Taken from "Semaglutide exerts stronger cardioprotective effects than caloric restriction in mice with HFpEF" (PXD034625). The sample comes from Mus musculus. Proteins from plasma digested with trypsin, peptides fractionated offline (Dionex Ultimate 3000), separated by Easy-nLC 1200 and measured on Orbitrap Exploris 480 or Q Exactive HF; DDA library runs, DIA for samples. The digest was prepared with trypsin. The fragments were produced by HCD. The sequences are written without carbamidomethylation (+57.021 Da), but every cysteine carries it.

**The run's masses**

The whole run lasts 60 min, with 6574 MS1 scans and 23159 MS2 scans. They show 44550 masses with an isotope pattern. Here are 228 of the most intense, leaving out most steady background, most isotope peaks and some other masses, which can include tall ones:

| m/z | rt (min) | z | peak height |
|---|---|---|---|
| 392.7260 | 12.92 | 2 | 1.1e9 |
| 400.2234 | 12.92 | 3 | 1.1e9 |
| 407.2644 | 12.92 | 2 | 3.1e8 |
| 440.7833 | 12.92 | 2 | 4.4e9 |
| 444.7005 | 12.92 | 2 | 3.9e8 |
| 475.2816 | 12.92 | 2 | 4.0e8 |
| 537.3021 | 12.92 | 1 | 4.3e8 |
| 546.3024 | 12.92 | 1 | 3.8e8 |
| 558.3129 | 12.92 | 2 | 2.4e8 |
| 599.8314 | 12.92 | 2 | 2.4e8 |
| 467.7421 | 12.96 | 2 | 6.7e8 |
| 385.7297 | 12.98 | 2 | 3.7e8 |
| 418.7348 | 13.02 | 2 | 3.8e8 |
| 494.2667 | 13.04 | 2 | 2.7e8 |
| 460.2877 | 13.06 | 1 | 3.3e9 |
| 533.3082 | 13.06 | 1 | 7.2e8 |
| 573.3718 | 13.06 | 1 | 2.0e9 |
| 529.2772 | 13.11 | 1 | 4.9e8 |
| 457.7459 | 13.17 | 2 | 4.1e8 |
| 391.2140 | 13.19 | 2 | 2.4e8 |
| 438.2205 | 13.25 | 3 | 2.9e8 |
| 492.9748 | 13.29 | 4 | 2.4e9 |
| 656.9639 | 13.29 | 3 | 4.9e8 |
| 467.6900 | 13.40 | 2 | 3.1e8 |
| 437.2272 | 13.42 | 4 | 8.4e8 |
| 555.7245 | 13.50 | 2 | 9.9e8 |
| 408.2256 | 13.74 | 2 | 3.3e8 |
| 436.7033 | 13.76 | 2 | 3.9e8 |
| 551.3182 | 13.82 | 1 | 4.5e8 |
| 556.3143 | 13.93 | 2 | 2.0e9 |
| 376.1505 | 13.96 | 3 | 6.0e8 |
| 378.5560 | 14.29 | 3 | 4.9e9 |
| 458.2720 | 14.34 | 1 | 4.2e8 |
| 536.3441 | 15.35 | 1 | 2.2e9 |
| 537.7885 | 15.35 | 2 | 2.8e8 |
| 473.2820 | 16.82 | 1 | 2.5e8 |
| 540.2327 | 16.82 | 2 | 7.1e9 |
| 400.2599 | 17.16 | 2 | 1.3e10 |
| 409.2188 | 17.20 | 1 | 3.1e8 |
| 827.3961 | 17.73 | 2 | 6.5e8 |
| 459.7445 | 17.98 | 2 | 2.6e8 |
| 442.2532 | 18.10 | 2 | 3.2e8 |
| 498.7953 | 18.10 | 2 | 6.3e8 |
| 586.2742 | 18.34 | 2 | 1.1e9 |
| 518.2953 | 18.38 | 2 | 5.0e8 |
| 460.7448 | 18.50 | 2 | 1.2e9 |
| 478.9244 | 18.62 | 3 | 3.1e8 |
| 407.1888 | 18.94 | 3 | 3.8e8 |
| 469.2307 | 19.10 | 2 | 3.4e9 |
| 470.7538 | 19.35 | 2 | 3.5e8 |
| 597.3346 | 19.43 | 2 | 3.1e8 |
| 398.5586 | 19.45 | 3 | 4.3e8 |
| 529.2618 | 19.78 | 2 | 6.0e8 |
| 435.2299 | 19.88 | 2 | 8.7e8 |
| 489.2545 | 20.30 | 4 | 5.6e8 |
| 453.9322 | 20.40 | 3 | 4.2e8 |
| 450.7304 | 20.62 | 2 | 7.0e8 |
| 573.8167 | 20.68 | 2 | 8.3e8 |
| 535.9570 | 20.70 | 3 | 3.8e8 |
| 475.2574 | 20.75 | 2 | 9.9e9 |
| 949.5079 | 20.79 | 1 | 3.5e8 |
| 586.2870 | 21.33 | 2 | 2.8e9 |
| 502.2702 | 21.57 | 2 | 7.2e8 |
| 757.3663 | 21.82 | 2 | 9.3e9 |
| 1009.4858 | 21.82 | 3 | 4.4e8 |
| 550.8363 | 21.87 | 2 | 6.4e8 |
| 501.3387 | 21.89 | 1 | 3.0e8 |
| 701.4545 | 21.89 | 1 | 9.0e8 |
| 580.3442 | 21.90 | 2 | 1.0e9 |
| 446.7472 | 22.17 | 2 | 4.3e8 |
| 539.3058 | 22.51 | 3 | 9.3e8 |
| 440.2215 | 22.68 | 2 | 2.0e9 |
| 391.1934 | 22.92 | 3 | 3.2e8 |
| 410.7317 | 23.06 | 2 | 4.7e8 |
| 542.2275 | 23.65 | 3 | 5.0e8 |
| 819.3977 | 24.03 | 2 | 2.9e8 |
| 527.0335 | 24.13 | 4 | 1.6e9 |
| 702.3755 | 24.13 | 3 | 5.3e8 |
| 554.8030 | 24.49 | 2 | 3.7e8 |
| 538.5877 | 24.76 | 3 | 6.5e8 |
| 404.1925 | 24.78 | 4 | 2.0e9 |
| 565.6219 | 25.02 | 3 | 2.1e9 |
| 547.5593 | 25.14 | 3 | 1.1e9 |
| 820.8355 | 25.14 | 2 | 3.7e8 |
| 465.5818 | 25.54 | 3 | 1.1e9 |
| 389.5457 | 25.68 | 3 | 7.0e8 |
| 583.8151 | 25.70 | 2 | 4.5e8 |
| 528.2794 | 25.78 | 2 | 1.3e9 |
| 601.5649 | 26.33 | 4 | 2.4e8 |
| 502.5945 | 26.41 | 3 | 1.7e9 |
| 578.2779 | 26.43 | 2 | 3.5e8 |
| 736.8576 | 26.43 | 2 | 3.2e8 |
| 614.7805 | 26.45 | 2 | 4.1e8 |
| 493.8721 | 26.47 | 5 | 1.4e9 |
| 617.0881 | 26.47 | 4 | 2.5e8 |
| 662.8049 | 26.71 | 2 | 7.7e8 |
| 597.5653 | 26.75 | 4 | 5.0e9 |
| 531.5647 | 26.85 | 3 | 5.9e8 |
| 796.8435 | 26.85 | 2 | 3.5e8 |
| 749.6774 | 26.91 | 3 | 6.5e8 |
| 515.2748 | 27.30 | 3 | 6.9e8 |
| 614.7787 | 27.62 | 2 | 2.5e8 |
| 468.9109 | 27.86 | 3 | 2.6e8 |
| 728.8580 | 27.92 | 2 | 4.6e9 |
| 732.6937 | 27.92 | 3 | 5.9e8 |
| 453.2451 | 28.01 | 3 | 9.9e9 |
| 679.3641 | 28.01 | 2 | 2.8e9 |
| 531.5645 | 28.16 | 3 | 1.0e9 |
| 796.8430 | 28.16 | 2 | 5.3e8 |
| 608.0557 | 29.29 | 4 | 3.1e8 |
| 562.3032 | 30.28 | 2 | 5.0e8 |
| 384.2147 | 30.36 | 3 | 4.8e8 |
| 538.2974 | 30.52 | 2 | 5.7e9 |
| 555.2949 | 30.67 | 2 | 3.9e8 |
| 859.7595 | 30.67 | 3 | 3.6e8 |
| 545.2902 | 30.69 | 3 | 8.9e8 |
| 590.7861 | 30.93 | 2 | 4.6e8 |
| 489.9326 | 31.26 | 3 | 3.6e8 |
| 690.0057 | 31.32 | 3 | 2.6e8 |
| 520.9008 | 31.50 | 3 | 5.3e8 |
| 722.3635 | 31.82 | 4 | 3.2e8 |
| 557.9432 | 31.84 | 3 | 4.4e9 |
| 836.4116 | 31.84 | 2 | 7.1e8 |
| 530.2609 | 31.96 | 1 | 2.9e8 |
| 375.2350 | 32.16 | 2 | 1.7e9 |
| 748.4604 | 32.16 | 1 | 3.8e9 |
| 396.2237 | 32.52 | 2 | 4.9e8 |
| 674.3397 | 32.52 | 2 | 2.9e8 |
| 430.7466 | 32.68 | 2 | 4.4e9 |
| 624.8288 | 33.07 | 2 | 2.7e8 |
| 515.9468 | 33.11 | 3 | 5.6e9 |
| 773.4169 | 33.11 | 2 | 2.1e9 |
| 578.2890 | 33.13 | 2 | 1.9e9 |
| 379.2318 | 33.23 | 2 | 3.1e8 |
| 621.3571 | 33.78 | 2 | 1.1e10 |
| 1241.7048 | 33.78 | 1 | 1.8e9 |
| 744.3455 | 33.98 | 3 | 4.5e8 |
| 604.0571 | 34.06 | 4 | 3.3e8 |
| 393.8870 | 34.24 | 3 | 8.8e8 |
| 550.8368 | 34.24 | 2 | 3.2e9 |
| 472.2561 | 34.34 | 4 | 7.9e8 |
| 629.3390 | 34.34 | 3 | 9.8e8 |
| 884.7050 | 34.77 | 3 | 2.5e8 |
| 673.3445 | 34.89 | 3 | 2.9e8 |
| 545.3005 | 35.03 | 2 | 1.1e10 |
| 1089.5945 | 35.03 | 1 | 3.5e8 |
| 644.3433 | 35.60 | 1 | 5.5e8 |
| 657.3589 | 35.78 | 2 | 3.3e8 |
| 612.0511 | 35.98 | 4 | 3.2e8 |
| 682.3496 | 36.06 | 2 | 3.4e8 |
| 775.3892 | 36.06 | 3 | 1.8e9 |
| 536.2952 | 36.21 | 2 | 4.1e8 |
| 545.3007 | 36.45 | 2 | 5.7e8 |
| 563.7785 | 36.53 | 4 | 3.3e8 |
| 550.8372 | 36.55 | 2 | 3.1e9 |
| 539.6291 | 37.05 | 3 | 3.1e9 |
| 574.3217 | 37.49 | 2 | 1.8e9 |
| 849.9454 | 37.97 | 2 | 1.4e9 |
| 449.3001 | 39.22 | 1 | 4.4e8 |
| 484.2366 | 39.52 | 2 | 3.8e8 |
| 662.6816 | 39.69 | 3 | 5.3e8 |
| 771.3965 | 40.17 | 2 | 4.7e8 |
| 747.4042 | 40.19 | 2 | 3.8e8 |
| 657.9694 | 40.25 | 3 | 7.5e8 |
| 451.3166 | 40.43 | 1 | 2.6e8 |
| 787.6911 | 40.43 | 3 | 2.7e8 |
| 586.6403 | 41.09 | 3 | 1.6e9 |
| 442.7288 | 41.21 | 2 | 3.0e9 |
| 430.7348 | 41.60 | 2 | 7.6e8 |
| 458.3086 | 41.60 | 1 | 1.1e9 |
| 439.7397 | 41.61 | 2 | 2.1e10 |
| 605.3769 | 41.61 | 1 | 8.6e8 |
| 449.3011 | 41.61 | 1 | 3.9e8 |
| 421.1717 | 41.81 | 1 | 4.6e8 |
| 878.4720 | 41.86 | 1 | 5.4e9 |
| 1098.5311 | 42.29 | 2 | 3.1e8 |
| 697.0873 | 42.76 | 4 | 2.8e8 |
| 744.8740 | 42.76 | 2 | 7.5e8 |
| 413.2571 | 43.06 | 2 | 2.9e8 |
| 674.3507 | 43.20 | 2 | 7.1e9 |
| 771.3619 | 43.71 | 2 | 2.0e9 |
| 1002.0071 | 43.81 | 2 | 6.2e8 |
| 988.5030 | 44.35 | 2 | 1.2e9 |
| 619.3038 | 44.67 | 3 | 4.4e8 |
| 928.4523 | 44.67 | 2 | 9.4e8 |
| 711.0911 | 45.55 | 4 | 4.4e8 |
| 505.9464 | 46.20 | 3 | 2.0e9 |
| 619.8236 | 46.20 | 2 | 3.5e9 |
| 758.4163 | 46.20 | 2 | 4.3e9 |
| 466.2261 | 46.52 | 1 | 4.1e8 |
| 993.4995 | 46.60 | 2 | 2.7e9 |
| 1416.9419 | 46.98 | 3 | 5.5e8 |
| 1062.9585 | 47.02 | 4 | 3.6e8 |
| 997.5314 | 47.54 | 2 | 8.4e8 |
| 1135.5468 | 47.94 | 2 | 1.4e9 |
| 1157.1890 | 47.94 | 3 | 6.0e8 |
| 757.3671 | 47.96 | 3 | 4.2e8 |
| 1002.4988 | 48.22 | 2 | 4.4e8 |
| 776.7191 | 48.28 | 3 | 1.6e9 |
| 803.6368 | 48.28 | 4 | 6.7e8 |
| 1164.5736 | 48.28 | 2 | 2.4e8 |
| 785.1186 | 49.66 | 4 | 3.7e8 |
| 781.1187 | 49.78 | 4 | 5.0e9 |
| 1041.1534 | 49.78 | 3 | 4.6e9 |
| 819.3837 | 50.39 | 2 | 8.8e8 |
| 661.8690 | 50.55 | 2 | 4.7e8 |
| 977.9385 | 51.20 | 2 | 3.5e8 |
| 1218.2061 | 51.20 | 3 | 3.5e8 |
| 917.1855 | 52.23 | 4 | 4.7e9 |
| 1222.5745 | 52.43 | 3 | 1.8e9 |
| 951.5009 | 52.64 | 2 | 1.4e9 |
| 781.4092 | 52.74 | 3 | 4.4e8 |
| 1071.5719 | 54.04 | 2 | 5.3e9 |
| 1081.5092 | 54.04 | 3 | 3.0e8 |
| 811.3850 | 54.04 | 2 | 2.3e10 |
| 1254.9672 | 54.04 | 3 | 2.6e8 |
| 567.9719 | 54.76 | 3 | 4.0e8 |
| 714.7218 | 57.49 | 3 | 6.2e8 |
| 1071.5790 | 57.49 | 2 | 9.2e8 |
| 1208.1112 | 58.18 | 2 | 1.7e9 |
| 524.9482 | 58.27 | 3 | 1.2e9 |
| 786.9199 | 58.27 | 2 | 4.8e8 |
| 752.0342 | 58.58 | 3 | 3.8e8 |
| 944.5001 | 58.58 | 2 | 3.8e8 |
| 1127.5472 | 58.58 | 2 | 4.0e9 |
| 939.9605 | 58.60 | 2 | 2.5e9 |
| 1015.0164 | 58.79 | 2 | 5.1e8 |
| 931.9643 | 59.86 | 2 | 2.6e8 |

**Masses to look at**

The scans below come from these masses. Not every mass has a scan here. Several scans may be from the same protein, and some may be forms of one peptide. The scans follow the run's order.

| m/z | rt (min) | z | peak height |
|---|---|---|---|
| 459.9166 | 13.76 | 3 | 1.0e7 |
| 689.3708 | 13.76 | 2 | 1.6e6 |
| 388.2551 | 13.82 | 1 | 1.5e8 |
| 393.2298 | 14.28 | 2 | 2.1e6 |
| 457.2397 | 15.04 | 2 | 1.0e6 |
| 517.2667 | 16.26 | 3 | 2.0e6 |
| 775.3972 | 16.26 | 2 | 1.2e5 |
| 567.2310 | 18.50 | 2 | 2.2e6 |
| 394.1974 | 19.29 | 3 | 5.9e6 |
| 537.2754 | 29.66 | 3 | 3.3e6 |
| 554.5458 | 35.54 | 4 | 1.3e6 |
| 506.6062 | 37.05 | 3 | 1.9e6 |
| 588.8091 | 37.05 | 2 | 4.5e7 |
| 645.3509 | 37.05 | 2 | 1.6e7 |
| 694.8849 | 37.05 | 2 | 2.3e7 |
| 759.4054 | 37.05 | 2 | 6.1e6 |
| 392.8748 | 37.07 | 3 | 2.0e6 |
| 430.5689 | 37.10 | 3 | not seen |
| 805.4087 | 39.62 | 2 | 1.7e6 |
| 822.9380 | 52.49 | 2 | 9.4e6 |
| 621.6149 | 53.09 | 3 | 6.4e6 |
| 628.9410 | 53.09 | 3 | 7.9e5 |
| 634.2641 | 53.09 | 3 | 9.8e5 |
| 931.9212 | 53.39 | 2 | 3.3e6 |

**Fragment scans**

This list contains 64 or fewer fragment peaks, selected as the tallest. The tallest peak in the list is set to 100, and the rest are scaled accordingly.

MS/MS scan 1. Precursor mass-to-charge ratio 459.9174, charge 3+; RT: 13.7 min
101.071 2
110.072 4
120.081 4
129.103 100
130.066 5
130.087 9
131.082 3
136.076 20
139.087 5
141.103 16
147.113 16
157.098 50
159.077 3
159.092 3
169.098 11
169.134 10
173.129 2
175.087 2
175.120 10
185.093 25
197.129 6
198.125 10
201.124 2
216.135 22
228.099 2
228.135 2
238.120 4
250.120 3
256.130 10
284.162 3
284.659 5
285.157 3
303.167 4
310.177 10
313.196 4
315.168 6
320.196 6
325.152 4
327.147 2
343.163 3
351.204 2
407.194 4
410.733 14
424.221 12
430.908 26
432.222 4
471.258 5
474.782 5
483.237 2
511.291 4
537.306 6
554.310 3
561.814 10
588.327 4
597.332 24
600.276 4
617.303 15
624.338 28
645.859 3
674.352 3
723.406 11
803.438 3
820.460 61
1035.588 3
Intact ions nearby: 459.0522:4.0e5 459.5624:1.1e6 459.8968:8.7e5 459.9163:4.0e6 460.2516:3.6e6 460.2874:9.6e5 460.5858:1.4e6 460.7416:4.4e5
Possible sequences: {"SPASSKPVSINYK": "99%"}
Protein: Fibronectin (Fn1, P11276)
Peak labels: 129.103 is y1-H2O+ | 130.087 is y1-NH3+ | 131.082 is int. AS-CO | 136.076 is imm. Y | 141.103 is int. PA-CO | 147.113 is y1+ | 157.098 is a2+ | 159.077 is int. AS | 169.098 is int. PA | 169.134 is int. PV-CO | 173.129 is int. SI-CO | 185.093 is b2+ | 197.129 is int. PV | 198.125 is int. SK-H2O | 201.124 is int. SI | 216.135 is int. SK | 228.135 is a3+ | 238.120 is b3-H2O+ | 256.130 is b3+ | 284.162 is int. PVS | 285.157 is int. SSK-H2O | 303.167 is int. SSK | 310.177 is y2+ | 315.168 is a4+ | 325.152 is b4-H2O+ | 343.163 is b4+ | 407.194 is y3-NH3+ | 410.733 is y7++ | 424.221 is y3+ | 430.908 is y12+++ | 471.258 is int. PASSK | 474.782 is y8++ | 511.291 is int. PVSIN | 537.306 is y4+ | 561.814 is y10++ | 588.327 is y11-H2O++ | 597.332 is y11++ | 624.338 is y5+ | 645.859 is y12++ | 674.352 is int. PVSINY | 723.406 is y6+ | 803.438 is y7-NH3+ | 820.460 is y7+ | 1035.588 is y9+

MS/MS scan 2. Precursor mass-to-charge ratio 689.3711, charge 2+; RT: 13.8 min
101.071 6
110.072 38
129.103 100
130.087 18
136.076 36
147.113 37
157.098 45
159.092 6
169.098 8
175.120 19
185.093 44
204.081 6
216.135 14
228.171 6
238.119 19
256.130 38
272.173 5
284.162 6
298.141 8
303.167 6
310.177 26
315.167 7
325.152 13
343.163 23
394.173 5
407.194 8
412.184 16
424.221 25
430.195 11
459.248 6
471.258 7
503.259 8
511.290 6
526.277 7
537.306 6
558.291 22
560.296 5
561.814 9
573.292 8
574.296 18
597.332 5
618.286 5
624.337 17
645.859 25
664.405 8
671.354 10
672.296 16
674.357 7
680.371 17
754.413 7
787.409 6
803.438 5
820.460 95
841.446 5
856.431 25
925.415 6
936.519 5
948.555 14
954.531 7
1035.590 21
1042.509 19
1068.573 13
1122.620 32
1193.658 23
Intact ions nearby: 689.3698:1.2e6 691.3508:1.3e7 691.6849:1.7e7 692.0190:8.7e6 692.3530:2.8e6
Same neutral mass as scan 1, in a different charge state and at about the same time. Recurring here: scan 1's y3+, y4+, y5+, y7+, y9+, y10++, y11++ and y12++.
Possible sequences: {"SPASSKPVSINYK": "99%"}
Protein: Fibronectin (Fn1, P11276)
Peak labels: 129.103 is y1-H2O+ | 130.087 is y1-NH3+ | 136.076 is imm. Y | 147.113 is y1+ | 157.098 is a2+ | 169.098 is int. PA | 185.093 is b2+ | 216.135 is int. SK | 238.119 is b3-H2O+ | 256.130 is b3+ | 284.162 is int. PVS | 303.167 is int. SSK | 310.177 is y2+ | 315.167 is a4+ | 325.152 is b4-H2O+ | 343.163 is b4+ | 407.194 is y3-NH3+ | 412.184 is b5-H2O+ | 424.221 is y3+ | 430.195 is b5+ | 471.258 is int. PASSK | 511.290 is int. PVSIN | 526.277 is b11-NH3++ | 537.306 is y4+ | 558.291 is b6+ | 561.814 is y10++ | 597.332 is y11++ | 624.337 is y5+ | 645.859 is y12++ | 674.357 is int. PVSINY | 680.371 is prec-H2O++ | 754.413 is b8+ | 803.438 is y7-NH3+ | 820.460 is y7+ | 841.446 is b9+ | 936.519 is b10-H2O+ | 948.555 is y8+ | 954.531 is b10+ | 1035.590 is y9+ | 1068.573 is b11+ | 1122.620 is y10+ | 1193.658 is y11+

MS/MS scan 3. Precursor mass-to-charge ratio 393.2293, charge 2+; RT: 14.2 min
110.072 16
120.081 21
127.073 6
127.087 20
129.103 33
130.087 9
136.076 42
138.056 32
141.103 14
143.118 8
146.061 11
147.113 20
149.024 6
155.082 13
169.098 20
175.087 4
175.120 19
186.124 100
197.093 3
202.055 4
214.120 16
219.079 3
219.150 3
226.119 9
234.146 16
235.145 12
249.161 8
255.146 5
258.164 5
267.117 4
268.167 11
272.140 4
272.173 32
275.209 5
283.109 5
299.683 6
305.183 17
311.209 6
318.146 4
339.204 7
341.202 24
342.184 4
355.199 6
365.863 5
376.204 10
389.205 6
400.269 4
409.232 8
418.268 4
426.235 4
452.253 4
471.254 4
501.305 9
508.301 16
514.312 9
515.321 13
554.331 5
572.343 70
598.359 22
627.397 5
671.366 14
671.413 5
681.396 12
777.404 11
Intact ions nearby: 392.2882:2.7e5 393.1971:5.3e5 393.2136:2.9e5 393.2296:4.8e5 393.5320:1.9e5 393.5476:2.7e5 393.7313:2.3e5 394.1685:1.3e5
Possible sequences: {"NVGPLASK": "99%"}
Protein: Fibronectin (Fn1, P11276)
Peak labels: 129.103 is y1-H2O+ | 130.087 is y1-NH3+ | 147.113 is y1+ | 186.124 is a2+ | 197.093 is b2-NH3+ | 214.120 is b2+ | 234.146 is y2+ | 249.161 is y5-H2O++ | 258.164 is y5++ | 268.167 is int. GPL | 305.183 is y3+ | 339.204 is int. GPLA | 418.268 is y4+ | 515.321 is y5+ | 554.331 is y6-H2O+ | 572.343 is y6+ | 671.413 is y7+

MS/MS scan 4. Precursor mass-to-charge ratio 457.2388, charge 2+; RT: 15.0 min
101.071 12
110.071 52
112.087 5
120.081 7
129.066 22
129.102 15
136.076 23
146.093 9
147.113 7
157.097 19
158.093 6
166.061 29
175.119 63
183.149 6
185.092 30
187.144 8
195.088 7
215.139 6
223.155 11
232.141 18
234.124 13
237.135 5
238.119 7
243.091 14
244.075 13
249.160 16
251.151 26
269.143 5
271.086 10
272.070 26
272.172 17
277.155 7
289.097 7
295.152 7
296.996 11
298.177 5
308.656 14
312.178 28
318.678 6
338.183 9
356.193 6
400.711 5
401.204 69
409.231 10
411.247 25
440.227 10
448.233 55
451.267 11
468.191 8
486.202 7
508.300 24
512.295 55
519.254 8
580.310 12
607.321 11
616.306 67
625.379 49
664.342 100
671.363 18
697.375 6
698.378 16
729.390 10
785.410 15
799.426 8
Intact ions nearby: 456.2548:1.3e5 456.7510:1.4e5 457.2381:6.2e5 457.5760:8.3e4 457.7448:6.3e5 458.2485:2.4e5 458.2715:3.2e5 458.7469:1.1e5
Possible sequences: {"QCLTVHR": "99%"}
Protein: WD repeat-containing protein 1 (Wdr1, O88342)
Peak labels: 101.071 is a1+ | 110.071 is imm. H | 112.087 is imm. R-NH3 | 158.093 is y1-NH3+ | 175.119 is y1+ | 271.086 is b2-H2O+ | 272.070 is b2-NH3+ | 289.097 is b2+ | 295.152 is y2-NH3+ | 312.178 is y2+ | 338.183 is int. TVH | 411.247 is y3+ | 448.233 is prec-H2O++ | 451.267 is int. LTVH | 486.202 is b4-NH3+ | 512.295 is y4+ | 625.379 is y5+ | 785.410 is y6+

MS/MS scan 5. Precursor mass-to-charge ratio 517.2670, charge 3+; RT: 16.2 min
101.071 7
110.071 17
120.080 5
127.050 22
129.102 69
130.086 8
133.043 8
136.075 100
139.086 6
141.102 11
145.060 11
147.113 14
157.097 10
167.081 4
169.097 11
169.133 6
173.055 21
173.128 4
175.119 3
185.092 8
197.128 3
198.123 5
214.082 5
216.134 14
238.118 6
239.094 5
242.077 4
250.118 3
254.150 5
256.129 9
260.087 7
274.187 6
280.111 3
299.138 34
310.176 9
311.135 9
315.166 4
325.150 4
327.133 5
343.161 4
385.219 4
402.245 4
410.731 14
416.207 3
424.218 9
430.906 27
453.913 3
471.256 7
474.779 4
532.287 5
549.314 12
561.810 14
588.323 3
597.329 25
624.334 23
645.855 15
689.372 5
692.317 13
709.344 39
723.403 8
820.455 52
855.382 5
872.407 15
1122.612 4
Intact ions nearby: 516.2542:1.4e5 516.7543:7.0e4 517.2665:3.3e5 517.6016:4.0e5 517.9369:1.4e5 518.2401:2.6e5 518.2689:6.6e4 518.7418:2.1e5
Relative to scan 1, this peptide measures about 172.05 Da heavier. Shared peaks include that scan's y6+, y7+, y7++, y8++, y10++, y11++, y12++ and y12+++.
Possible sequences: {"GDSPASSKPVSINYK": "99%"}
Protein: Fibronectin (Fn1, P11276)
Peak labels: 129.102 is y1-H2O+ | 130.086 is y1-NH3+ | 136.075 is imm. Y | 141.102 is int. PA-CO | 145.060 is a2+ | 147.113 is y1+ | 157.097 is int. SP-CO | 167.081 is int. SP-H2O | 169.097 is int. PA | 169.133 is int. PV-CO | 173.055 is b2+ | 185.092 is int. SP | 197.128 is int. PV | 198.123 is int. SK-H2O | 216.134 is int. SK | 238.118 is int. SPA-H2O | 242.077 is b3-H2O+ | 256.129 is int. SPA | 260.087 is b3+ | 310.176 is y2+ | 315.166 is int. SIN | 343.161 is int. SPAS | 410.731 is y7++ | 424.218 is y3+ | 430.906 is y12+++ | 471.256 is int. PASSK | 474.779 is y8++ | 561.810 is y10++ | 588.323 is y11-H2O++ | 597.329 is y11++ | 624.334 is y5+ | 645.855 is y12++ | 689.372 is y13++ | 723.403 is y6+ | 820.455 is y7+ | 1122.612 is y10+

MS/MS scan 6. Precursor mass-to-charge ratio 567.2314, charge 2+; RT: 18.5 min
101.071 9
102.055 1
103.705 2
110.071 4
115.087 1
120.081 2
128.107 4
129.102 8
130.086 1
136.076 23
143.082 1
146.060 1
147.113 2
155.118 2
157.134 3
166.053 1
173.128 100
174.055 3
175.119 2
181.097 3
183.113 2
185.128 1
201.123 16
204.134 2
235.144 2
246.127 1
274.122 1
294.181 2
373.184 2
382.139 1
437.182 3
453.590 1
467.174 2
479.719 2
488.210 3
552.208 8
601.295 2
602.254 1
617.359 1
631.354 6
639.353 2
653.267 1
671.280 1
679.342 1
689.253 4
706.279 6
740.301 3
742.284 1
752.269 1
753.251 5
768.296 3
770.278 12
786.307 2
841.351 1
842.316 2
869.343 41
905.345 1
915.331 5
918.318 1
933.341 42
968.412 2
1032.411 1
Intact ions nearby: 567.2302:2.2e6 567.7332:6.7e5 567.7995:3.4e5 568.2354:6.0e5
Possible sequences: {"TVYW[Dioxidation]DRDM[Oxidation]": "90%"}
Protein: Beta-2-microglobulin (B2m, P01887)
Peak labels: 102.055 is y1-CH4SO+ | 136.076 is imm. Y | 166.053 is y1+ | 173.128 is a2+ | 183.113 is b2-H2O+ | 201.123 is b2+ | 373.184 is y3-CH4SO+ | 382.139 is int. YW[Dioxidation] | 437.182 is y3+ | 467.174 is y6++ | 488.210 is y4-CH4SO+ | 552.208 is y4+ | 653.267 is int. YW[Dioxidation]DR | 706.279 is y5-CH4SO+ | 752.269 is y5-H2O+ | 753.251 is y5-NH3+ | 770.278 is y5+ | 869.343 is y6-CH4SO+ | 915.331 is y6-H2O+ | 933.341 is y6+ | 968.412 is b7+ | 1032.411 is y7+

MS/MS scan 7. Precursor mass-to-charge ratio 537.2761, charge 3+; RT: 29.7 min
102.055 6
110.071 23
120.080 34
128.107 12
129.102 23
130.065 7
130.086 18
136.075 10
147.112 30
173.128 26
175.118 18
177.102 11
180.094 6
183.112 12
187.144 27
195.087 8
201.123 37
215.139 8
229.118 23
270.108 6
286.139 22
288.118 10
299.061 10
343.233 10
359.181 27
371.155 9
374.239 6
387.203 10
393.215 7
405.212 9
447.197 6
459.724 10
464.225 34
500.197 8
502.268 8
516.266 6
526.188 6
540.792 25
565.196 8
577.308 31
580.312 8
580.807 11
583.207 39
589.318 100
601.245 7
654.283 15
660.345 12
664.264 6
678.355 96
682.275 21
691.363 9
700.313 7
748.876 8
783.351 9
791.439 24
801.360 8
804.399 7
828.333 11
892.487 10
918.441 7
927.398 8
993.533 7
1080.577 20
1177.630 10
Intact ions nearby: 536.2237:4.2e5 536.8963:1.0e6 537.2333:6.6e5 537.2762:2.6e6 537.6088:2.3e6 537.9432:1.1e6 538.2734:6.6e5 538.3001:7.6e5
Possible sequences: {"VTDATETTITISW[Oxidation]R": "75%"}
Protein: Fibronectin (Fn1, P11276), if the peptide is right
Peak labels: 102.055 is imm. E | 173.128 is a2+ | 175.118 is y1+ | 183.112 is b2-H2O+ | 201.123 is b2+ | 270.108 is int. TDA-H2O | 288.118 is int. TDA | 359.181 is y2-H2O+ | 447.197 is y3-NH3+ | 464.225 is y3+ | 577.308 is y4+ | 660.345 is y5-H2O+ | 678.355 is y5+ | 700.313 is b7-H2O+ | 791.439 is y6+ | 801.360 is b8-H2O+ | 892.487 is y7+ | 993.533 is y8+

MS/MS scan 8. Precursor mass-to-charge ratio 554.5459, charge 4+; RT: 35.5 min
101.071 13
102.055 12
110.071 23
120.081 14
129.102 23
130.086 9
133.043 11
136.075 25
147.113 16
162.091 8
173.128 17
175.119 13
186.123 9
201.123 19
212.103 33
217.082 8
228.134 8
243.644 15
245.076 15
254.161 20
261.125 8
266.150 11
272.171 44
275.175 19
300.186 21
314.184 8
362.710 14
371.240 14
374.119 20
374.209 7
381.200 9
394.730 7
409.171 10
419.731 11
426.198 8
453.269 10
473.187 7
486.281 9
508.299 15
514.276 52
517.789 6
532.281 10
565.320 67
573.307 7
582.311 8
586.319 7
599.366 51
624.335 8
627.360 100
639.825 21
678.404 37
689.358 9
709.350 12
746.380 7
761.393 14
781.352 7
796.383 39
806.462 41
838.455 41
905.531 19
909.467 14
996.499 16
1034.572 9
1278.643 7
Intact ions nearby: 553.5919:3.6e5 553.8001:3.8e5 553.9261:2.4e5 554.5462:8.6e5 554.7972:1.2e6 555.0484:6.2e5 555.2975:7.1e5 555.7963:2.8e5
Possible sequences: {"PRPYLPNVDEEVQIGHVPR": "99%"}
Protein: Fibronectin (Fn1, P11276)
Peak labels: 101.071 is imm. Q | 102.055 is imm. E | 110.071 is imm. H | 136.075 is imm. Y | 175.119 is y1+ | 186.123 is y3++ | 212.103 is int. PN | 217.082 is int. DE-CO | 228.134 is int. VQ | 245.076 is int. DE | 254.161 is b2+ | 261.125 is int. PY | 272.171 is y2+ | 314.184 is b5++ | 362.710 is b6++ | 371.240 is y3+ | 374.119 is int. DEE | 374.209 is int. PYL | 419.731 is b7++ | 426.198 is int. PNVD | 453.269 is y8++ | 473.187 is int. VDEE | 486.281 is a4+ | 508.299 is y4+ | 514.276 is b4+ | 517.789 is y9++ | 565.320 is y5+ | 573.307 is y10-H2O++ | 582.311 is y10++ | 599.366 is a5+ | 627.360 is b5+ | 639.825 is y11++ | 678.404 is y6+ | 689.358 is y12++ | 746.380 is y13++ | 806.462 is y7+ | 838.455 is b7+ | 905.531 is y8+ | 1034.572 is y9+ | 1278.643 is y11+

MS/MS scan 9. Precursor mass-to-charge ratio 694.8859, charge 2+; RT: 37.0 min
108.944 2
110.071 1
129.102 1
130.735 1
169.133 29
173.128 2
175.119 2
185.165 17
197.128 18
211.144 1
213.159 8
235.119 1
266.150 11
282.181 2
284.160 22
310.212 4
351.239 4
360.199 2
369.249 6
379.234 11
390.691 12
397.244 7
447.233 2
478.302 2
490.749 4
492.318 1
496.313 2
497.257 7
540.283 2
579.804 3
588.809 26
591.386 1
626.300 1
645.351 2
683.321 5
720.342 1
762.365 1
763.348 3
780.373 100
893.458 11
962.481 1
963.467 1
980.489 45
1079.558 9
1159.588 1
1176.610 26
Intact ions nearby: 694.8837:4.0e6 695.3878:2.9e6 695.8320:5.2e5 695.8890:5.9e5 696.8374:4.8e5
Possible sequences: {"VLPVSLPGEHGQR": "99%"}
Protein: Fibronectin (Fn1, P11276)
Peak labels: 110.071 is imm. H | 169.133 is int. PV-CO | 175.119 is y1+ | 185.165 is a2+ | 197.128 is int. PV | 211.144 is int. LP | 213.159 is b2+ | 266.150 is int. PVS-H2O | 284.160 is int. PVS | 310.212 is b3+ | 360.199 is y3+ | 390.691 is y7++ | 397.244 is int. LPVS | 447.233 is y8++ | 478.302 is b5-H2O+ | 490.749 is y9++ | 496.313 is b5+ | 497.257 is y4+ | 540.283 is y10++ | 579.804 is y11-H2O++ | 588.809 is y11++ | 591.386 is b6-H2O+ | 626.300 is y5+ | 645.351 is y12++ | 683.321 is y6+ | 762.365 is y7-H2O+ | 763.348 is y7-NH3+ | 780.373 is y7+ | 893.458 is y8+ | 962.481 is y9-H2O+ | 963.467 is y9-NH3+ | 980.489 is y9+ | 1079.558 is y10+ | 1159.588 is y11-NH3+ | 1176.610 is y11+

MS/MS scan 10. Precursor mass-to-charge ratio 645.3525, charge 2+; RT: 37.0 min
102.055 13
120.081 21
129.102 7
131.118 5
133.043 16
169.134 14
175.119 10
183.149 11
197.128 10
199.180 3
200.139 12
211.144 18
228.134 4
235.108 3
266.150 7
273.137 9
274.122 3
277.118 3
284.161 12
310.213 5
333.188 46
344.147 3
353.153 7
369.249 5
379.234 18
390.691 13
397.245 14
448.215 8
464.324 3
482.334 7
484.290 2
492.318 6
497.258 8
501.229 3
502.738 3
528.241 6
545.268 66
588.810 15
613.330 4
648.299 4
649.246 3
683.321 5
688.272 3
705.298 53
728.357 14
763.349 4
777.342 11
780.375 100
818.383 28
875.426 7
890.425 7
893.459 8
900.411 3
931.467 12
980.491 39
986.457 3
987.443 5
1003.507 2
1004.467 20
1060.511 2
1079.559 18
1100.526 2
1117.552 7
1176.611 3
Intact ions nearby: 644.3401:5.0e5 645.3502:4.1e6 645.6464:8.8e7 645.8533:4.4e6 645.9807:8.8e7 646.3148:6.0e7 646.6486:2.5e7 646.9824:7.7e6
Compared with scan 9, the neutral mass is about 99.07 Da lighter. The two peak together, so the shorter may have broken off the longer in the ion source. The peaks in common include that scan's y6+, y7+, y7++, y8+, y9+, y10+, y11+ and y11++. Moved by the same mass: scan 9's b3+ to 211.144 (b2+ here), b5+ to 397.245 (b4+ here).
Possible sequences: {"LPVSLPGEHGQR": "99%"}
Protein: Fibronectin (Fn1, P11276)
Peak labels: 102.055 is imm. E | 175.119 is y1+ | 183.149 is a2+ | 211.144 is b2+ | 266.150 is int. PVS-H2O | 284.161 is int. PVS | 310.213 is b3+ | 369.249 is a4+ | 379.234 is b4-H2O+ | 390.691 is y7++ | 397.245 is b4+ | 492.318 is b5-H2O+ | 497.258 is y4+ | 588.810 is y11++ | 683.321 is y6+ | 763.349 is y7-NH3+ | 780.375 is y7+ | 893.459 is y8+ | 980.491 is y9+ | 1079.559 is y10+ | 1176.611 is y11+

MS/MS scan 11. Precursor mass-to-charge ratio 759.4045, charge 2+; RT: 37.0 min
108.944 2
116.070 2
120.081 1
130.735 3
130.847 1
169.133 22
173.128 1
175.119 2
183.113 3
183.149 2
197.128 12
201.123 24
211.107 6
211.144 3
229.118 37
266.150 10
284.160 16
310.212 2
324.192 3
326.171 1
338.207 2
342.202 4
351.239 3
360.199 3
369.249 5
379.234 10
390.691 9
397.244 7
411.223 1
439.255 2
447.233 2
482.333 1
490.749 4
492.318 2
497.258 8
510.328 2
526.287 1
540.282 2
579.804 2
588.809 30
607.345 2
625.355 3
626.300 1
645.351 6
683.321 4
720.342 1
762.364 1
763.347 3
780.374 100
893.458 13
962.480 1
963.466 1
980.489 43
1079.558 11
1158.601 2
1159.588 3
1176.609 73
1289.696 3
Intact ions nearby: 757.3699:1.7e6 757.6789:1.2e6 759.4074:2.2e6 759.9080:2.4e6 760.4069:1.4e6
Compared with scan 9, this peptide measures about 129.04 Da heavier. The two peak together, so the shorter may have broken off the longer in the ion source. Shared peaks include that scan's y8++, y9+, y9++, y10+, y10++, y11+, y11++ and y12++. Moved by the same mass: scan 9's b2+ to 342.202 (b3+ here), b3+ to 439.255 (b4+ here), b5+ to 625.355 (b6+ here).
Possible sequences: {"EVLPVSLPGEHGQR": "99%"}
Protein: Fibronectin (Fn1, P11276)
Peak labels: 169.133 is int. PV-CO | 175.119 is y1+ | 183.149 is int. LP-CO | 197.128 is int. PV | 201.123 is a2+ | 211.107 is b2-H2O+ | 211.144 is int. LP | 229.118 is b2+ | 266.150 is int. PVS-H2O | 284.160 is int. PVS | 310.212 is int. VLP | 324.192 is b3-H2O+ | 342.202 is b3+ | 360.199 is y3+ | 390.691 is y7++ | 397.244 is int. LPVS | 439.255 is b4+ | 447.233 is y8++ | 490.749 is y9++ | 497.258 is y4+ | 540.282 is y10++ | 588.809 is y11++ | 607.345 is b6-H2O+ | 625.355 is b6+ | 626.300 is y5+ | 645.351 is y12++ | 683.321 is y6+ | 762.364 is y7-H2O+ | 763.347 is y7-NH3+ | 780.374 is y7+ | 893.458 is y8+ | 962.480 is y9-H2O+ | 963.466 is y9-NH3+ | 980.489 is y9+ | 1079.558 is y10+ | 1159.588 is y11-NH3+ | 1176.609 is y11+ | 1289.696 is y12+

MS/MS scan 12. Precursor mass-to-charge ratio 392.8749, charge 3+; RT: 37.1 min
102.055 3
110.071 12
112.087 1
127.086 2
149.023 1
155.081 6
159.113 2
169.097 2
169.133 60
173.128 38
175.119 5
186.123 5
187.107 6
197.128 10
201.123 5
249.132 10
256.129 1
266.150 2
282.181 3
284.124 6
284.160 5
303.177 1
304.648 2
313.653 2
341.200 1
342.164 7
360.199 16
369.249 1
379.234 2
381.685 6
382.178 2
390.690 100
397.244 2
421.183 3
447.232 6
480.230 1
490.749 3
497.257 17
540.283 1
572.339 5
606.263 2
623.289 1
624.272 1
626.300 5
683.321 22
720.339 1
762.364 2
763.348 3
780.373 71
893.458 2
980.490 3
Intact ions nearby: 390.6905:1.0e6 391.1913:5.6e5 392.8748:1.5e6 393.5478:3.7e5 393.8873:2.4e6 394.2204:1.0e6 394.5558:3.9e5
Relative to scan 10, the neutral mass is about 113.09 Da lighter. The two peak together, so the shorter may have broken off the longer in the ion source. Recurring here: scan 10's y1+, y4+, y6+, y7+, y7++, y8+ and y9+. Shifted by that mass: that scan's b3+ to 197.128 (b2+ here), b4+ to 284.160 (b3+ here).
Possible sequences: {"PVSLPGEHGQR": "99%"}
Protein: Fibronectin (Fn1, P11276)
Peak labels: 102.055 is imm. E | 110.071 is imm. H | 112.087 is imm. R-NH3 | 127.086 is int. PG-CO | 155.081 is int. PG | 159.113 is int. VS-CO | 169.097 is int. VS-H2O | 169.133 is a2+ | 173.128 is int. SL-CO | 175.119 is y1+ | 187.107 is int. VS | 197.128 is b2+ | 201.123 is int. SL | 249.132 is y4++ | 266.150 is b3-H2O+ | 284.124 is int. PGE | 284.160 is b3+ | 303.177 is y2+ | 304.648 is y5-H2O++ | 313.653 is y5++ | 342.164 is y6++ | 360.199 is y3+ | 369.249 is a4+ | 379.234 is b4-H2O+ | 381.685 is y7-H2O++ | 382.178 is y7-NH3++ | 390.690 is y7++ | 397.244 is b4+ | 421.183 is int. PGEH | 447.232 is y8++ | 480.230 is y4-NH3+ | 490.749 is y9++ | 497.257 is y4+ | 540.283 is y10++ | 606.263 is int. PGEHGQ | 626.300 is y5+ | 683.321 is y6+ | 762.364 is y7-H2O+ | 763.348 is y7-NH3+ | 780.373 is y7+ | 893.458 is y8+ | 980.490 is y9+

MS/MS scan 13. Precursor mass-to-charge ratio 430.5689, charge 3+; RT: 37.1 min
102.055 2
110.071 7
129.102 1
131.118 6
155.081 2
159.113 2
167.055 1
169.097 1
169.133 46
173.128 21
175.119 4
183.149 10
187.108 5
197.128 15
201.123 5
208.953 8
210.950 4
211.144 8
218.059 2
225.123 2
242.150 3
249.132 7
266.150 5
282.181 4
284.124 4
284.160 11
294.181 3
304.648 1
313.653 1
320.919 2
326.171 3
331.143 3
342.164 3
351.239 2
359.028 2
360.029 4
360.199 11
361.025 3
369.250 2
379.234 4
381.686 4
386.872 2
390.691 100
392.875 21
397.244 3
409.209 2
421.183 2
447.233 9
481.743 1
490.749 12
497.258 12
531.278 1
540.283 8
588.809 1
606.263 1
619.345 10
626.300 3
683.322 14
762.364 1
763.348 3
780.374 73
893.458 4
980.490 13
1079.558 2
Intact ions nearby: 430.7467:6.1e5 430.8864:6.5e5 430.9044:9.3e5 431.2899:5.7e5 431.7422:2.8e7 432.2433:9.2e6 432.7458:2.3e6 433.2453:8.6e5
The same neutral mass as scan 10, at another charge and at about the same time. The peaks in common include scan 10's y4+, y6+, y7+, y7++, y8+, y9+, y10+ and y11++.
Possible sequences: {"LPVSLPGEHGQR": "99%"}
Protein: Fibronectin (Fn1, P11276)
Peak labels: 102.055 is imm. E | 110.071 is imm. H | 155.081 is int. PG | 159.113 is int. VS-CO | 169.097 is int. VS-H2O | 169.133 is int. PV-CO | 173.128 is int. SL-CO | 175.119 is y1+ | 183.149 is a2+ | 187.108 is int. VS | 197.128 is int. PV | 201.123 is int. SL | 211.144 is b2+ | 249.132 is y4++ | 266.150 is int. PVS-H2O | 284.124 is int. PGE | 284.160 is int. PVS | 304.648 is y5-H2O++ | 313.653 is y5++ | 342.164 is y6++ | 360.199 is y3+ | 369.250 is a4+ | 379.234 is b4-H2O+ | 381.686 is y7-H2O++ | 390.691 is y7++ | 392.875 is y11+++ | 397.244 is b4+ | 421.183 is int. PGEH | 447.233 is y8++ | 481.743 is y9-H2O++ | 490.749 is y9++ | 497.258 is y4+ | 531.278 is y10-H2O++ | 540.283 is y10++ | 588.809 is y11++ | 606.263 is int. PGEHGQ | 626.300 is y5+ | 683.322 is y6+ | 762.364 is y7-H2O+ | 763.348 is y7-NH3+ | 780.374 is y7+ | 893.458 is y8+ | 980.490 is y9+ | 1079.558 is y10+

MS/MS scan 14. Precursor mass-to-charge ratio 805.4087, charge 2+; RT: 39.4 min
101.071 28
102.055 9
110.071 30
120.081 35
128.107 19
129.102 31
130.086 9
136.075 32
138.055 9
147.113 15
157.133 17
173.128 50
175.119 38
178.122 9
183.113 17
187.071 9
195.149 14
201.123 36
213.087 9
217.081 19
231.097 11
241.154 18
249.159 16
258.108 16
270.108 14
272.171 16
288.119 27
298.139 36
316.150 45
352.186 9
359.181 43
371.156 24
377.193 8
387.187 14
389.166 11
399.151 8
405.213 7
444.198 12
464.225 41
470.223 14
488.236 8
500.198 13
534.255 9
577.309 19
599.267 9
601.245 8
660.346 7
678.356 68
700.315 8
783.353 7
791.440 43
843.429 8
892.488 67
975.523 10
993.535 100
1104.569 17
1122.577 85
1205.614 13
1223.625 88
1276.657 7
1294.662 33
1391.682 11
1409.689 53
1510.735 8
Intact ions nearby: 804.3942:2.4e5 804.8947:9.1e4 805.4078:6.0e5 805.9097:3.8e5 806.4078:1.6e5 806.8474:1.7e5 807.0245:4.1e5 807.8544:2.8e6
Possible sequences: {"VTDATETTITISW[Oxidation]R": "90%"}
Protein: Fibronectin (Fn1, P11276)
Peak labels: 102.055 is imm. E | 173.128 is a2+ | 175.119 is y1+ | 183.113 is b2-H2O+ | 187.071 is int. DA | 201.123 is b2+ | 213.087 is int. TE-H2O | 217.081 is int. TD | 231.097 is int. TE | 270.108 is int. TDA-H2O | 288.119 is int. TDA | 298.139 is b3-H2O+ | 316.150 is b3+ | 359.181 is y2-H2O+ | 377.193 is y2+ | 387.187 is b4+ | 389.166 is int. TDAT | 464.225 is y3+ | 470.223 is b5-H2O+ | 488.236 is b5+ | 577.309 is y4+ | 599.267 is b6-H2O+ | 660.346 is y5-H2O+ | 678.356 is y5+ | 700.315 is b7-H2O+ | 791.440 is y6+ | 892.488 is y7+ | 975.523 is y8-H2O+ | 993.535 is y8+ | 1104.569 is y9-H2O+ | 1122.577 is y9+ | 1205.614 is y10-H2O+ | 1223.625 is y10+ | 1276.657 is y11-H2O+ | 1294.662 is y11+ | 1391.682 is y12-H2O+ | 1409.689 is y12+ | 1510.735 is y13+

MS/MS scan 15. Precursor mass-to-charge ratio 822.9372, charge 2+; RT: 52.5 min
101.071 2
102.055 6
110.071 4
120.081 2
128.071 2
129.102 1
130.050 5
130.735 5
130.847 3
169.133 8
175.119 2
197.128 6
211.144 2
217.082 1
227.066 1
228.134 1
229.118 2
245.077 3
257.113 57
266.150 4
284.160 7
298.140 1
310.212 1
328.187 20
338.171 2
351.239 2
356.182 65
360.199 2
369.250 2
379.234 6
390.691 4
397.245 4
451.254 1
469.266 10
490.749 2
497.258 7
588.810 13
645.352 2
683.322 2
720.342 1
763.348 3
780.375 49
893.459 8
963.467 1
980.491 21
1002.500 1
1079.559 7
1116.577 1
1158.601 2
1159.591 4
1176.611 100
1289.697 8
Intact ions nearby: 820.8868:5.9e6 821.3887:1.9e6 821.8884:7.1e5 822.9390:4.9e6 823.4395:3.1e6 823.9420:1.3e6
Relative to scan 11, the neutral mass is about 127.07 Da heavier. Recurring here: scan 11's y8+, y9+, y9++, y10+, y11+, y11++, y12+ and y12++. Moved by the same mass: that scan's b2+ to 356.182 (b3+ here), b3+ to 469.266 (b4+ here).
Possible sequences: {"[Formyl]-VEVLPVSLPGEHGQR": "85%"}
Protein: Fibronectin (Fn1, P11276)
Peak labels: 101.071 is imm. Q | 102.055 is imm. E | 110.071 is imm. H | 128.071 is b1+ | 169.133 is int. PV-CO | 175.119 is y1+ | 197.128 is int. PV | 211.144 is int. LP | 229.118 is a2+ | 257.113 is b2+ | 266.150 is int. PVS-H2O | 284.160 is int. PVS | 310.212 is int. VLP | 328.187 is a3+ | 338.171 is b3-H2O+ | 356.182 is b3+ | 360.199 is y3+ | 390.691 is y7++ | 397.245 is int. LPVS | 451.254 is b4-H2O+ | 469.266 is b4+ | 490.749 is y9++ | 497.258 is y4+ | 588.810 is y11++ | 645.352 is y12++ | 683.322 is y6+ | 763.348 is y7-NH3+ | 780.375 is y7+ | 893.459 is y8+ | 963.467 is y9-NH3+ | 980.491 is y9+ | 1079.559 is y10+ | 1158.601 is y11-H2O+ | 1159.591 is y11-NH3+ | 1176.611 is y11+ | 1289.697 is y12+

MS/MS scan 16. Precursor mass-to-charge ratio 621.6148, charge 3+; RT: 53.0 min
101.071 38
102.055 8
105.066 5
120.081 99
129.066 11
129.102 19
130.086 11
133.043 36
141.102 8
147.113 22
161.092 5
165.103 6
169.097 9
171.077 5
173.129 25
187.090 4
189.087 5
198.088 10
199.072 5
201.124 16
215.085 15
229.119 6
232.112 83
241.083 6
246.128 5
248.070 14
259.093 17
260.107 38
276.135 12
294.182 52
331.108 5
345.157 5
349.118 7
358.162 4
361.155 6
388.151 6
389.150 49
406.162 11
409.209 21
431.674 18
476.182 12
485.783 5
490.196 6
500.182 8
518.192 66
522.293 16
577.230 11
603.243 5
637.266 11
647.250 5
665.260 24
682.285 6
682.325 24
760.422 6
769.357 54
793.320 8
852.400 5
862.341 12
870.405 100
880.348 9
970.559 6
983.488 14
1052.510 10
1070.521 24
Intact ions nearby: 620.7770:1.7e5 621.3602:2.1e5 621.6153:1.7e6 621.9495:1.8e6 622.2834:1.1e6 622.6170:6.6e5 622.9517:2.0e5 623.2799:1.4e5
Possible sequences: {"CVEEFQSLTSCLDFK": "99%"}
Protein: Apolipoprotein M (Apom, Q9Z1R3)
Peak labels: 101.071 is imm. Q | 102.055 is imm. E | 120.081 is imm. F | 129.102 is y1-H2O+ | 130.086 is y1-NH3+ | 133.043 is a1+ | 147.113 is y1+ | 161.092 is int. TS-CO | 171.077 is int. TS-H2O | 173.129 is int. SL-CO | 189.087 is int. TS | 201.124 is int. SL | 229.119 is int. VE | 232.112 is a2+ | 241.083 is int. EE-H2O | 248.070 is int. SC | 259.093 is int. EE | 260.107 is b2+ | 276.135 is int. FQ | 294.182 is y2+ | 331.108 is int. TSC-H2O | 349.118 is int. TSC | 358.162 is int. VEE | 361.155 is a3+ | 388.151 is int. EEF-H2O | 389.150 is b3+ | 406.162 is int. EEF | 409.209 is y3+ | 476.182 is int. SCLD | 490.196 is a4+ | 500.182 is b4-H2O+ | 518.192 is b4+ | 522.293 is y4+ | 637.266 is a5+ | 647.250 is b5-H2O+ | 665.260 is b5+ | 682.325 is y5+ | 769.357 is y6+ | 793.320 is b6+ | 852.400 is y7-H2O+ | 862.341 is b7-H2O+ | 870.405 is y7+ | 880.348 is b7+ | 983.488 is y8+ | 1052.510 is y9-H2O+ | 1070.521 is y9+

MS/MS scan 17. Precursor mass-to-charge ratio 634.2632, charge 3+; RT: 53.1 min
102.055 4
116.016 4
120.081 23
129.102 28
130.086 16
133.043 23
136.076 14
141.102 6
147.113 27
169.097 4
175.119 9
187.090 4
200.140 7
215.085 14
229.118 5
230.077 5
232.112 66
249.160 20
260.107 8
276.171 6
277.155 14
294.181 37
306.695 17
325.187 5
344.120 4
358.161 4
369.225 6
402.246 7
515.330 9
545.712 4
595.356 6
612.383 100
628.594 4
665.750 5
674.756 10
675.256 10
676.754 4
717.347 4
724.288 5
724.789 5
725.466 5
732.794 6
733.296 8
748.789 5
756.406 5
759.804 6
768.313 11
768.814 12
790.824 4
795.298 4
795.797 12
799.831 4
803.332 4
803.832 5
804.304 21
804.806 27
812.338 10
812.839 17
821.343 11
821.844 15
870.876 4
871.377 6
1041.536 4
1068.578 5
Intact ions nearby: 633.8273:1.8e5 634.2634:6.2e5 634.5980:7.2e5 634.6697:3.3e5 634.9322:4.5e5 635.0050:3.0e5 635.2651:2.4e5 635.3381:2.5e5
Possible sequences: {"CVEEFQSLTSCLDFK + a calcium ion in place of two protons (+37.947 Da) (site open)": "35%"}
Protein: Apolipoprotein M (Apom, Q9Z1R3), if the peptide is right
Peak labels: 102.055 is imm. E | 120.081 is imm. F | 129.102 is y1-H2O+ | 130.086 is y1-NH3+ | 133.043 is a1+ | 147.113 is y1+ | 232.112 is a2+ | 260.107 is b2+ | 276.171 is y2-H2O+ | 277.155 is y2-NH3+ | 294.181 is y2+ | 628.594 is prec-NH3+++ | 812.338 is y13-H2O++ | 812.839 is y13-H2O++ M+1 | 821.343 is y13++ | 821.844 is y13++ M+1 | 870.876 is y14++ | 871.377 is y14++ M+1

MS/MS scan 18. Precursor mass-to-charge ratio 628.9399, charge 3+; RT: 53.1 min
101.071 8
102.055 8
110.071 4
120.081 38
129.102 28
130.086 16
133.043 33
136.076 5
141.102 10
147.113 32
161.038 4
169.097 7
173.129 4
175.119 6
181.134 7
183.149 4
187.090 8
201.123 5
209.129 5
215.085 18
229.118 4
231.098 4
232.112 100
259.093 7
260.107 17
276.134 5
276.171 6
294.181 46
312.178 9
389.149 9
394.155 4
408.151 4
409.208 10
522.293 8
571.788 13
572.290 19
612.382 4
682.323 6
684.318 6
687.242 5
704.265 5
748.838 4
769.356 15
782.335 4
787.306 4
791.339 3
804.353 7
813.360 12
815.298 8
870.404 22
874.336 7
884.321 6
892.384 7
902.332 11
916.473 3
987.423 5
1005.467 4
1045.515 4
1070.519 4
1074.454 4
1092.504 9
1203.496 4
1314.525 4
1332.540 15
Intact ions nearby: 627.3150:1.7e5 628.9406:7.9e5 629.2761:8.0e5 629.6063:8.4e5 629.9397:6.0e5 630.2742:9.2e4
Against scan 16, the neutral mass is about 21.98 Da heavier. Shared peaks include scan 16's y1+, y2+, y3+, y4+, y5+, y6+, y7+ and y9+. Moved by the same mass: scan 16's b5+ to 687.242, b6+ to 815.298, b7+ to 902.332.
Possible sequences: {"CVEEFQSLTSCLDFK, carrying a sodium ion in place of a proton (+21.982 Da) at an undetermined site": "90%"}
Protein: Apolipoprotein M (Apom, Q9Z1R3)
Peak labels: 101.071 is imm. Q | 102.055 is imm. E | 120.081 is imm. F | 129.102 is y1-H2O+ | 130.086 is y1-NH3+ | 133.043 is a1+ | 147.113 is y1+ | 173.129 is int. SL-CO | 201.123 is int. SL | 229.118 is int. VE | 232.112 is a2+ | 260.107 is b2+ | 276.134 is int. FQ | 276.171 is y2-H2O+ | 294.181 is y2+ | 389.149 is b3+ | 409.208 is y3+ | 522.293 is y4+ | 682.323 is y5+ | 687.242 is b5+ | 748.838 is y12++ | 769.356 is y6+ | 787.306 is a6+ | 804.353 is y13-H2O++ | 813.360 is y13++ | 815.298 is b6+ | 870.404 is y7+ | 874.336 is a7+ | 884.321 is b7-H2O+ | 902.332 is b7+ | 1070.519 is y9+ | 1203.496 is b10+

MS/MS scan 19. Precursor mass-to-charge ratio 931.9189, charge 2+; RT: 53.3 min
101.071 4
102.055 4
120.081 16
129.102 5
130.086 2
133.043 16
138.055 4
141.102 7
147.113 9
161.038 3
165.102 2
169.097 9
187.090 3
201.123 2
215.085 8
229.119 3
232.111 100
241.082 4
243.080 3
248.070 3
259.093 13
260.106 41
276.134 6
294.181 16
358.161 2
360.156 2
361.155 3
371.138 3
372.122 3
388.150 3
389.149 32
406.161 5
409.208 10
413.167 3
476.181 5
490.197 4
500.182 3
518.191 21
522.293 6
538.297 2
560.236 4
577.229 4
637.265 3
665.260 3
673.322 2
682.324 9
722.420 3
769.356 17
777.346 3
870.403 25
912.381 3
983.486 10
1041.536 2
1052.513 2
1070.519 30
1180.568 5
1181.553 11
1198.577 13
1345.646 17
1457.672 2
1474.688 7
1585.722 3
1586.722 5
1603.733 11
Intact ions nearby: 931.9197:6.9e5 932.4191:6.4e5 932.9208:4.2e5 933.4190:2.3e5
The same neutral mass as scan 16, at another charge and at about the same time. Recurring here: scan 16's y2+, y3+, y4+, y5+, y6+, y7+, y8+ and y9+.
Possible sequences: {"CVEEFQSLTSCLDFK": "99%"}
Protein: Apolipoprotein M (Apom, Q9Z1R3)
Peak labels: 101.071 is imm. Q | 102.055 is imm. E | 120.081 is imm. F | 129.102 is y1-H2O+ | 130.086 is y1-NH3+ | 133.043 is a1+ | 147.113 is y1+ | 201.123 is int. SL | 229.119 is int. VE | 232.111 is a2+ | 241.082 is int. EE-H2O | 248.070 is int. SC | 259.093 is int. EE | 260.106 is b2+ | 276.134 is int. FQ | 294.181 is y2+ | 358.161 is int. VEE | 361.155 is a3+ | 371.138 is b3-H2O+ | 388.150 is int. EEF-H2O | 389.149 is b3+ | 406.161 is int. EEF | 409.208 is y3+ | 476.181 is int. SCLD | 490.197 is a4+ | 500.182 is b4-H2O+ | 518.191 is b4+ | 522.293 is y4+ | 637.265 is a5+ | 665.260 is b5+ | 673.322 is y11++ | 682.324 is y5+ | 769.356 is y6+ | 870.403 is y7+ | 983.486 is y8+ | 1052.513 is y9-H2O+ | 1070.519 is y9+ | 1180.568 is y10-H2O+ | 1181.553 is y10-NH3+ | 1198.577 is y10+ | 1345.646 is y11+ | 1457.672 is y12-NH3+ | 1474.688 is y12+ | 1585.722 is y13-H2O+ | 1586.722 is y13-H2O+ M+1 | 1603.733 is y13+

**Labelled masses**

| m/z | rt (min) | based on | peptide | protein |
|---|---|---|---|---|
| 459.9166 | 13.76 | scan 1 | SPASSKPVSINYK | Fn1 |
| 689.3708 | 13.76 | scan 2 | SPASSKPVSINYK | Fn1 |
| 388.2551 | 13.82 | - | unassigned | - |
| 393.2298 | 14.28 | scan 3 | NVGPLASK | Fn1 |
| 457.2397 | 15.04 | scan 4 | QCLTVHR | Wdr1 |
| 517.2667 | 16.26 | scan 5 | GDSPASSKPVSINYK | Fn1 |
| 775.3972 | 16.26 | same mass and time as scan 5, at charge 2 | GDSPASSKPVSINYK | Fn1 |
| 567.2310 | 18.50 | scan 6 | TVYW[Dioxidation]DRDM[Oxidation] | B2m |
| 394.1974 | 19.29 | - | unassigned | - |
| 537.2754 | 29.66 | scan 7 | VTDATETTITISW[Oxidation]R (uncertain) | Fn1, if the peptide is right |
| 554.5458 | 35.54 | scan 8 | PRPYLPNVDEEVQIGHVPR | Fn1 |
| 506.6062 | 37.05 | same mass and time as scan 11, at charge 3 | EVLPVSLPGEHGQR | Fn1 |
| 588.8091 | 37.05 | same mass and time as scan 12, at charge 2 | PVSLPGEHGQR | Fn1 |
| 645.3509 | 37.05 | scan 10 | LPVSLPGEHGQR | Fn1 |
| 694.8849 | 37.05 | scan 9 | VLPVSLPGEHGQR | Fn1 |
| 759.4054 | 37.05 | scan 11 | EVLPVSLPGEHGQR | Fn1 |
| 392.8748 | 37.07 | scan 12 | PVSLPGEHGQR | Fn1 |
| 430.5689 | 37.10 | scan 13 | LPVSLPGEHGQR | Fn1 |
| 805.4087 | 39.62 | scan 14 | VTDATETTITISW[Oxidation]R | Fn1 |
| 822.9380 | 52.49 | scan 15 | [Formyl]-VEVLPVSLPGEHGQR | Fn1 |
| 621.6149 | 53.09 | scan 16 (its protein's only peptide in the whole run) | CVEEFQSLTSCLDFK | Apom (rests on one peptide) |
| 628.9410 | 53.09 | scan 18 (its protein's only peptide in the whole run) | CVEEFQSLTSCLDFK plus a sodium ion in place of a proton (+21.982 Da), site not determined | Apom (rests on one peptide) |
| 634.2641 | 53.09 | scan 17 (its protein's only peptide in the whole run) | CVEEFQSLTSCLDFK plus a calcium ion in place of two protons (+37.947 Da), site not determined (only a guess) | Apom, if the peptide is right (rests on one peptide) |
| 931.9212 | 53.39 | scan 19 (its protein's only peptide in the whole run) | CVEEFQSLTSCLDFK | Apom (rests on one peptide) |

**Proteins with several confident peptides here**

- Scans 1, 2, 3, 5, 8, 9, 10, 11, 12, 13, 14 and 15: 10 peptides of Fibronectin (Fn1, P11276). These scans cover residues 938-952, 1042-1049, 1615-1629, 1912-1925 and 2163-2181 of its 2477 residues. Scan 7 may belong here too.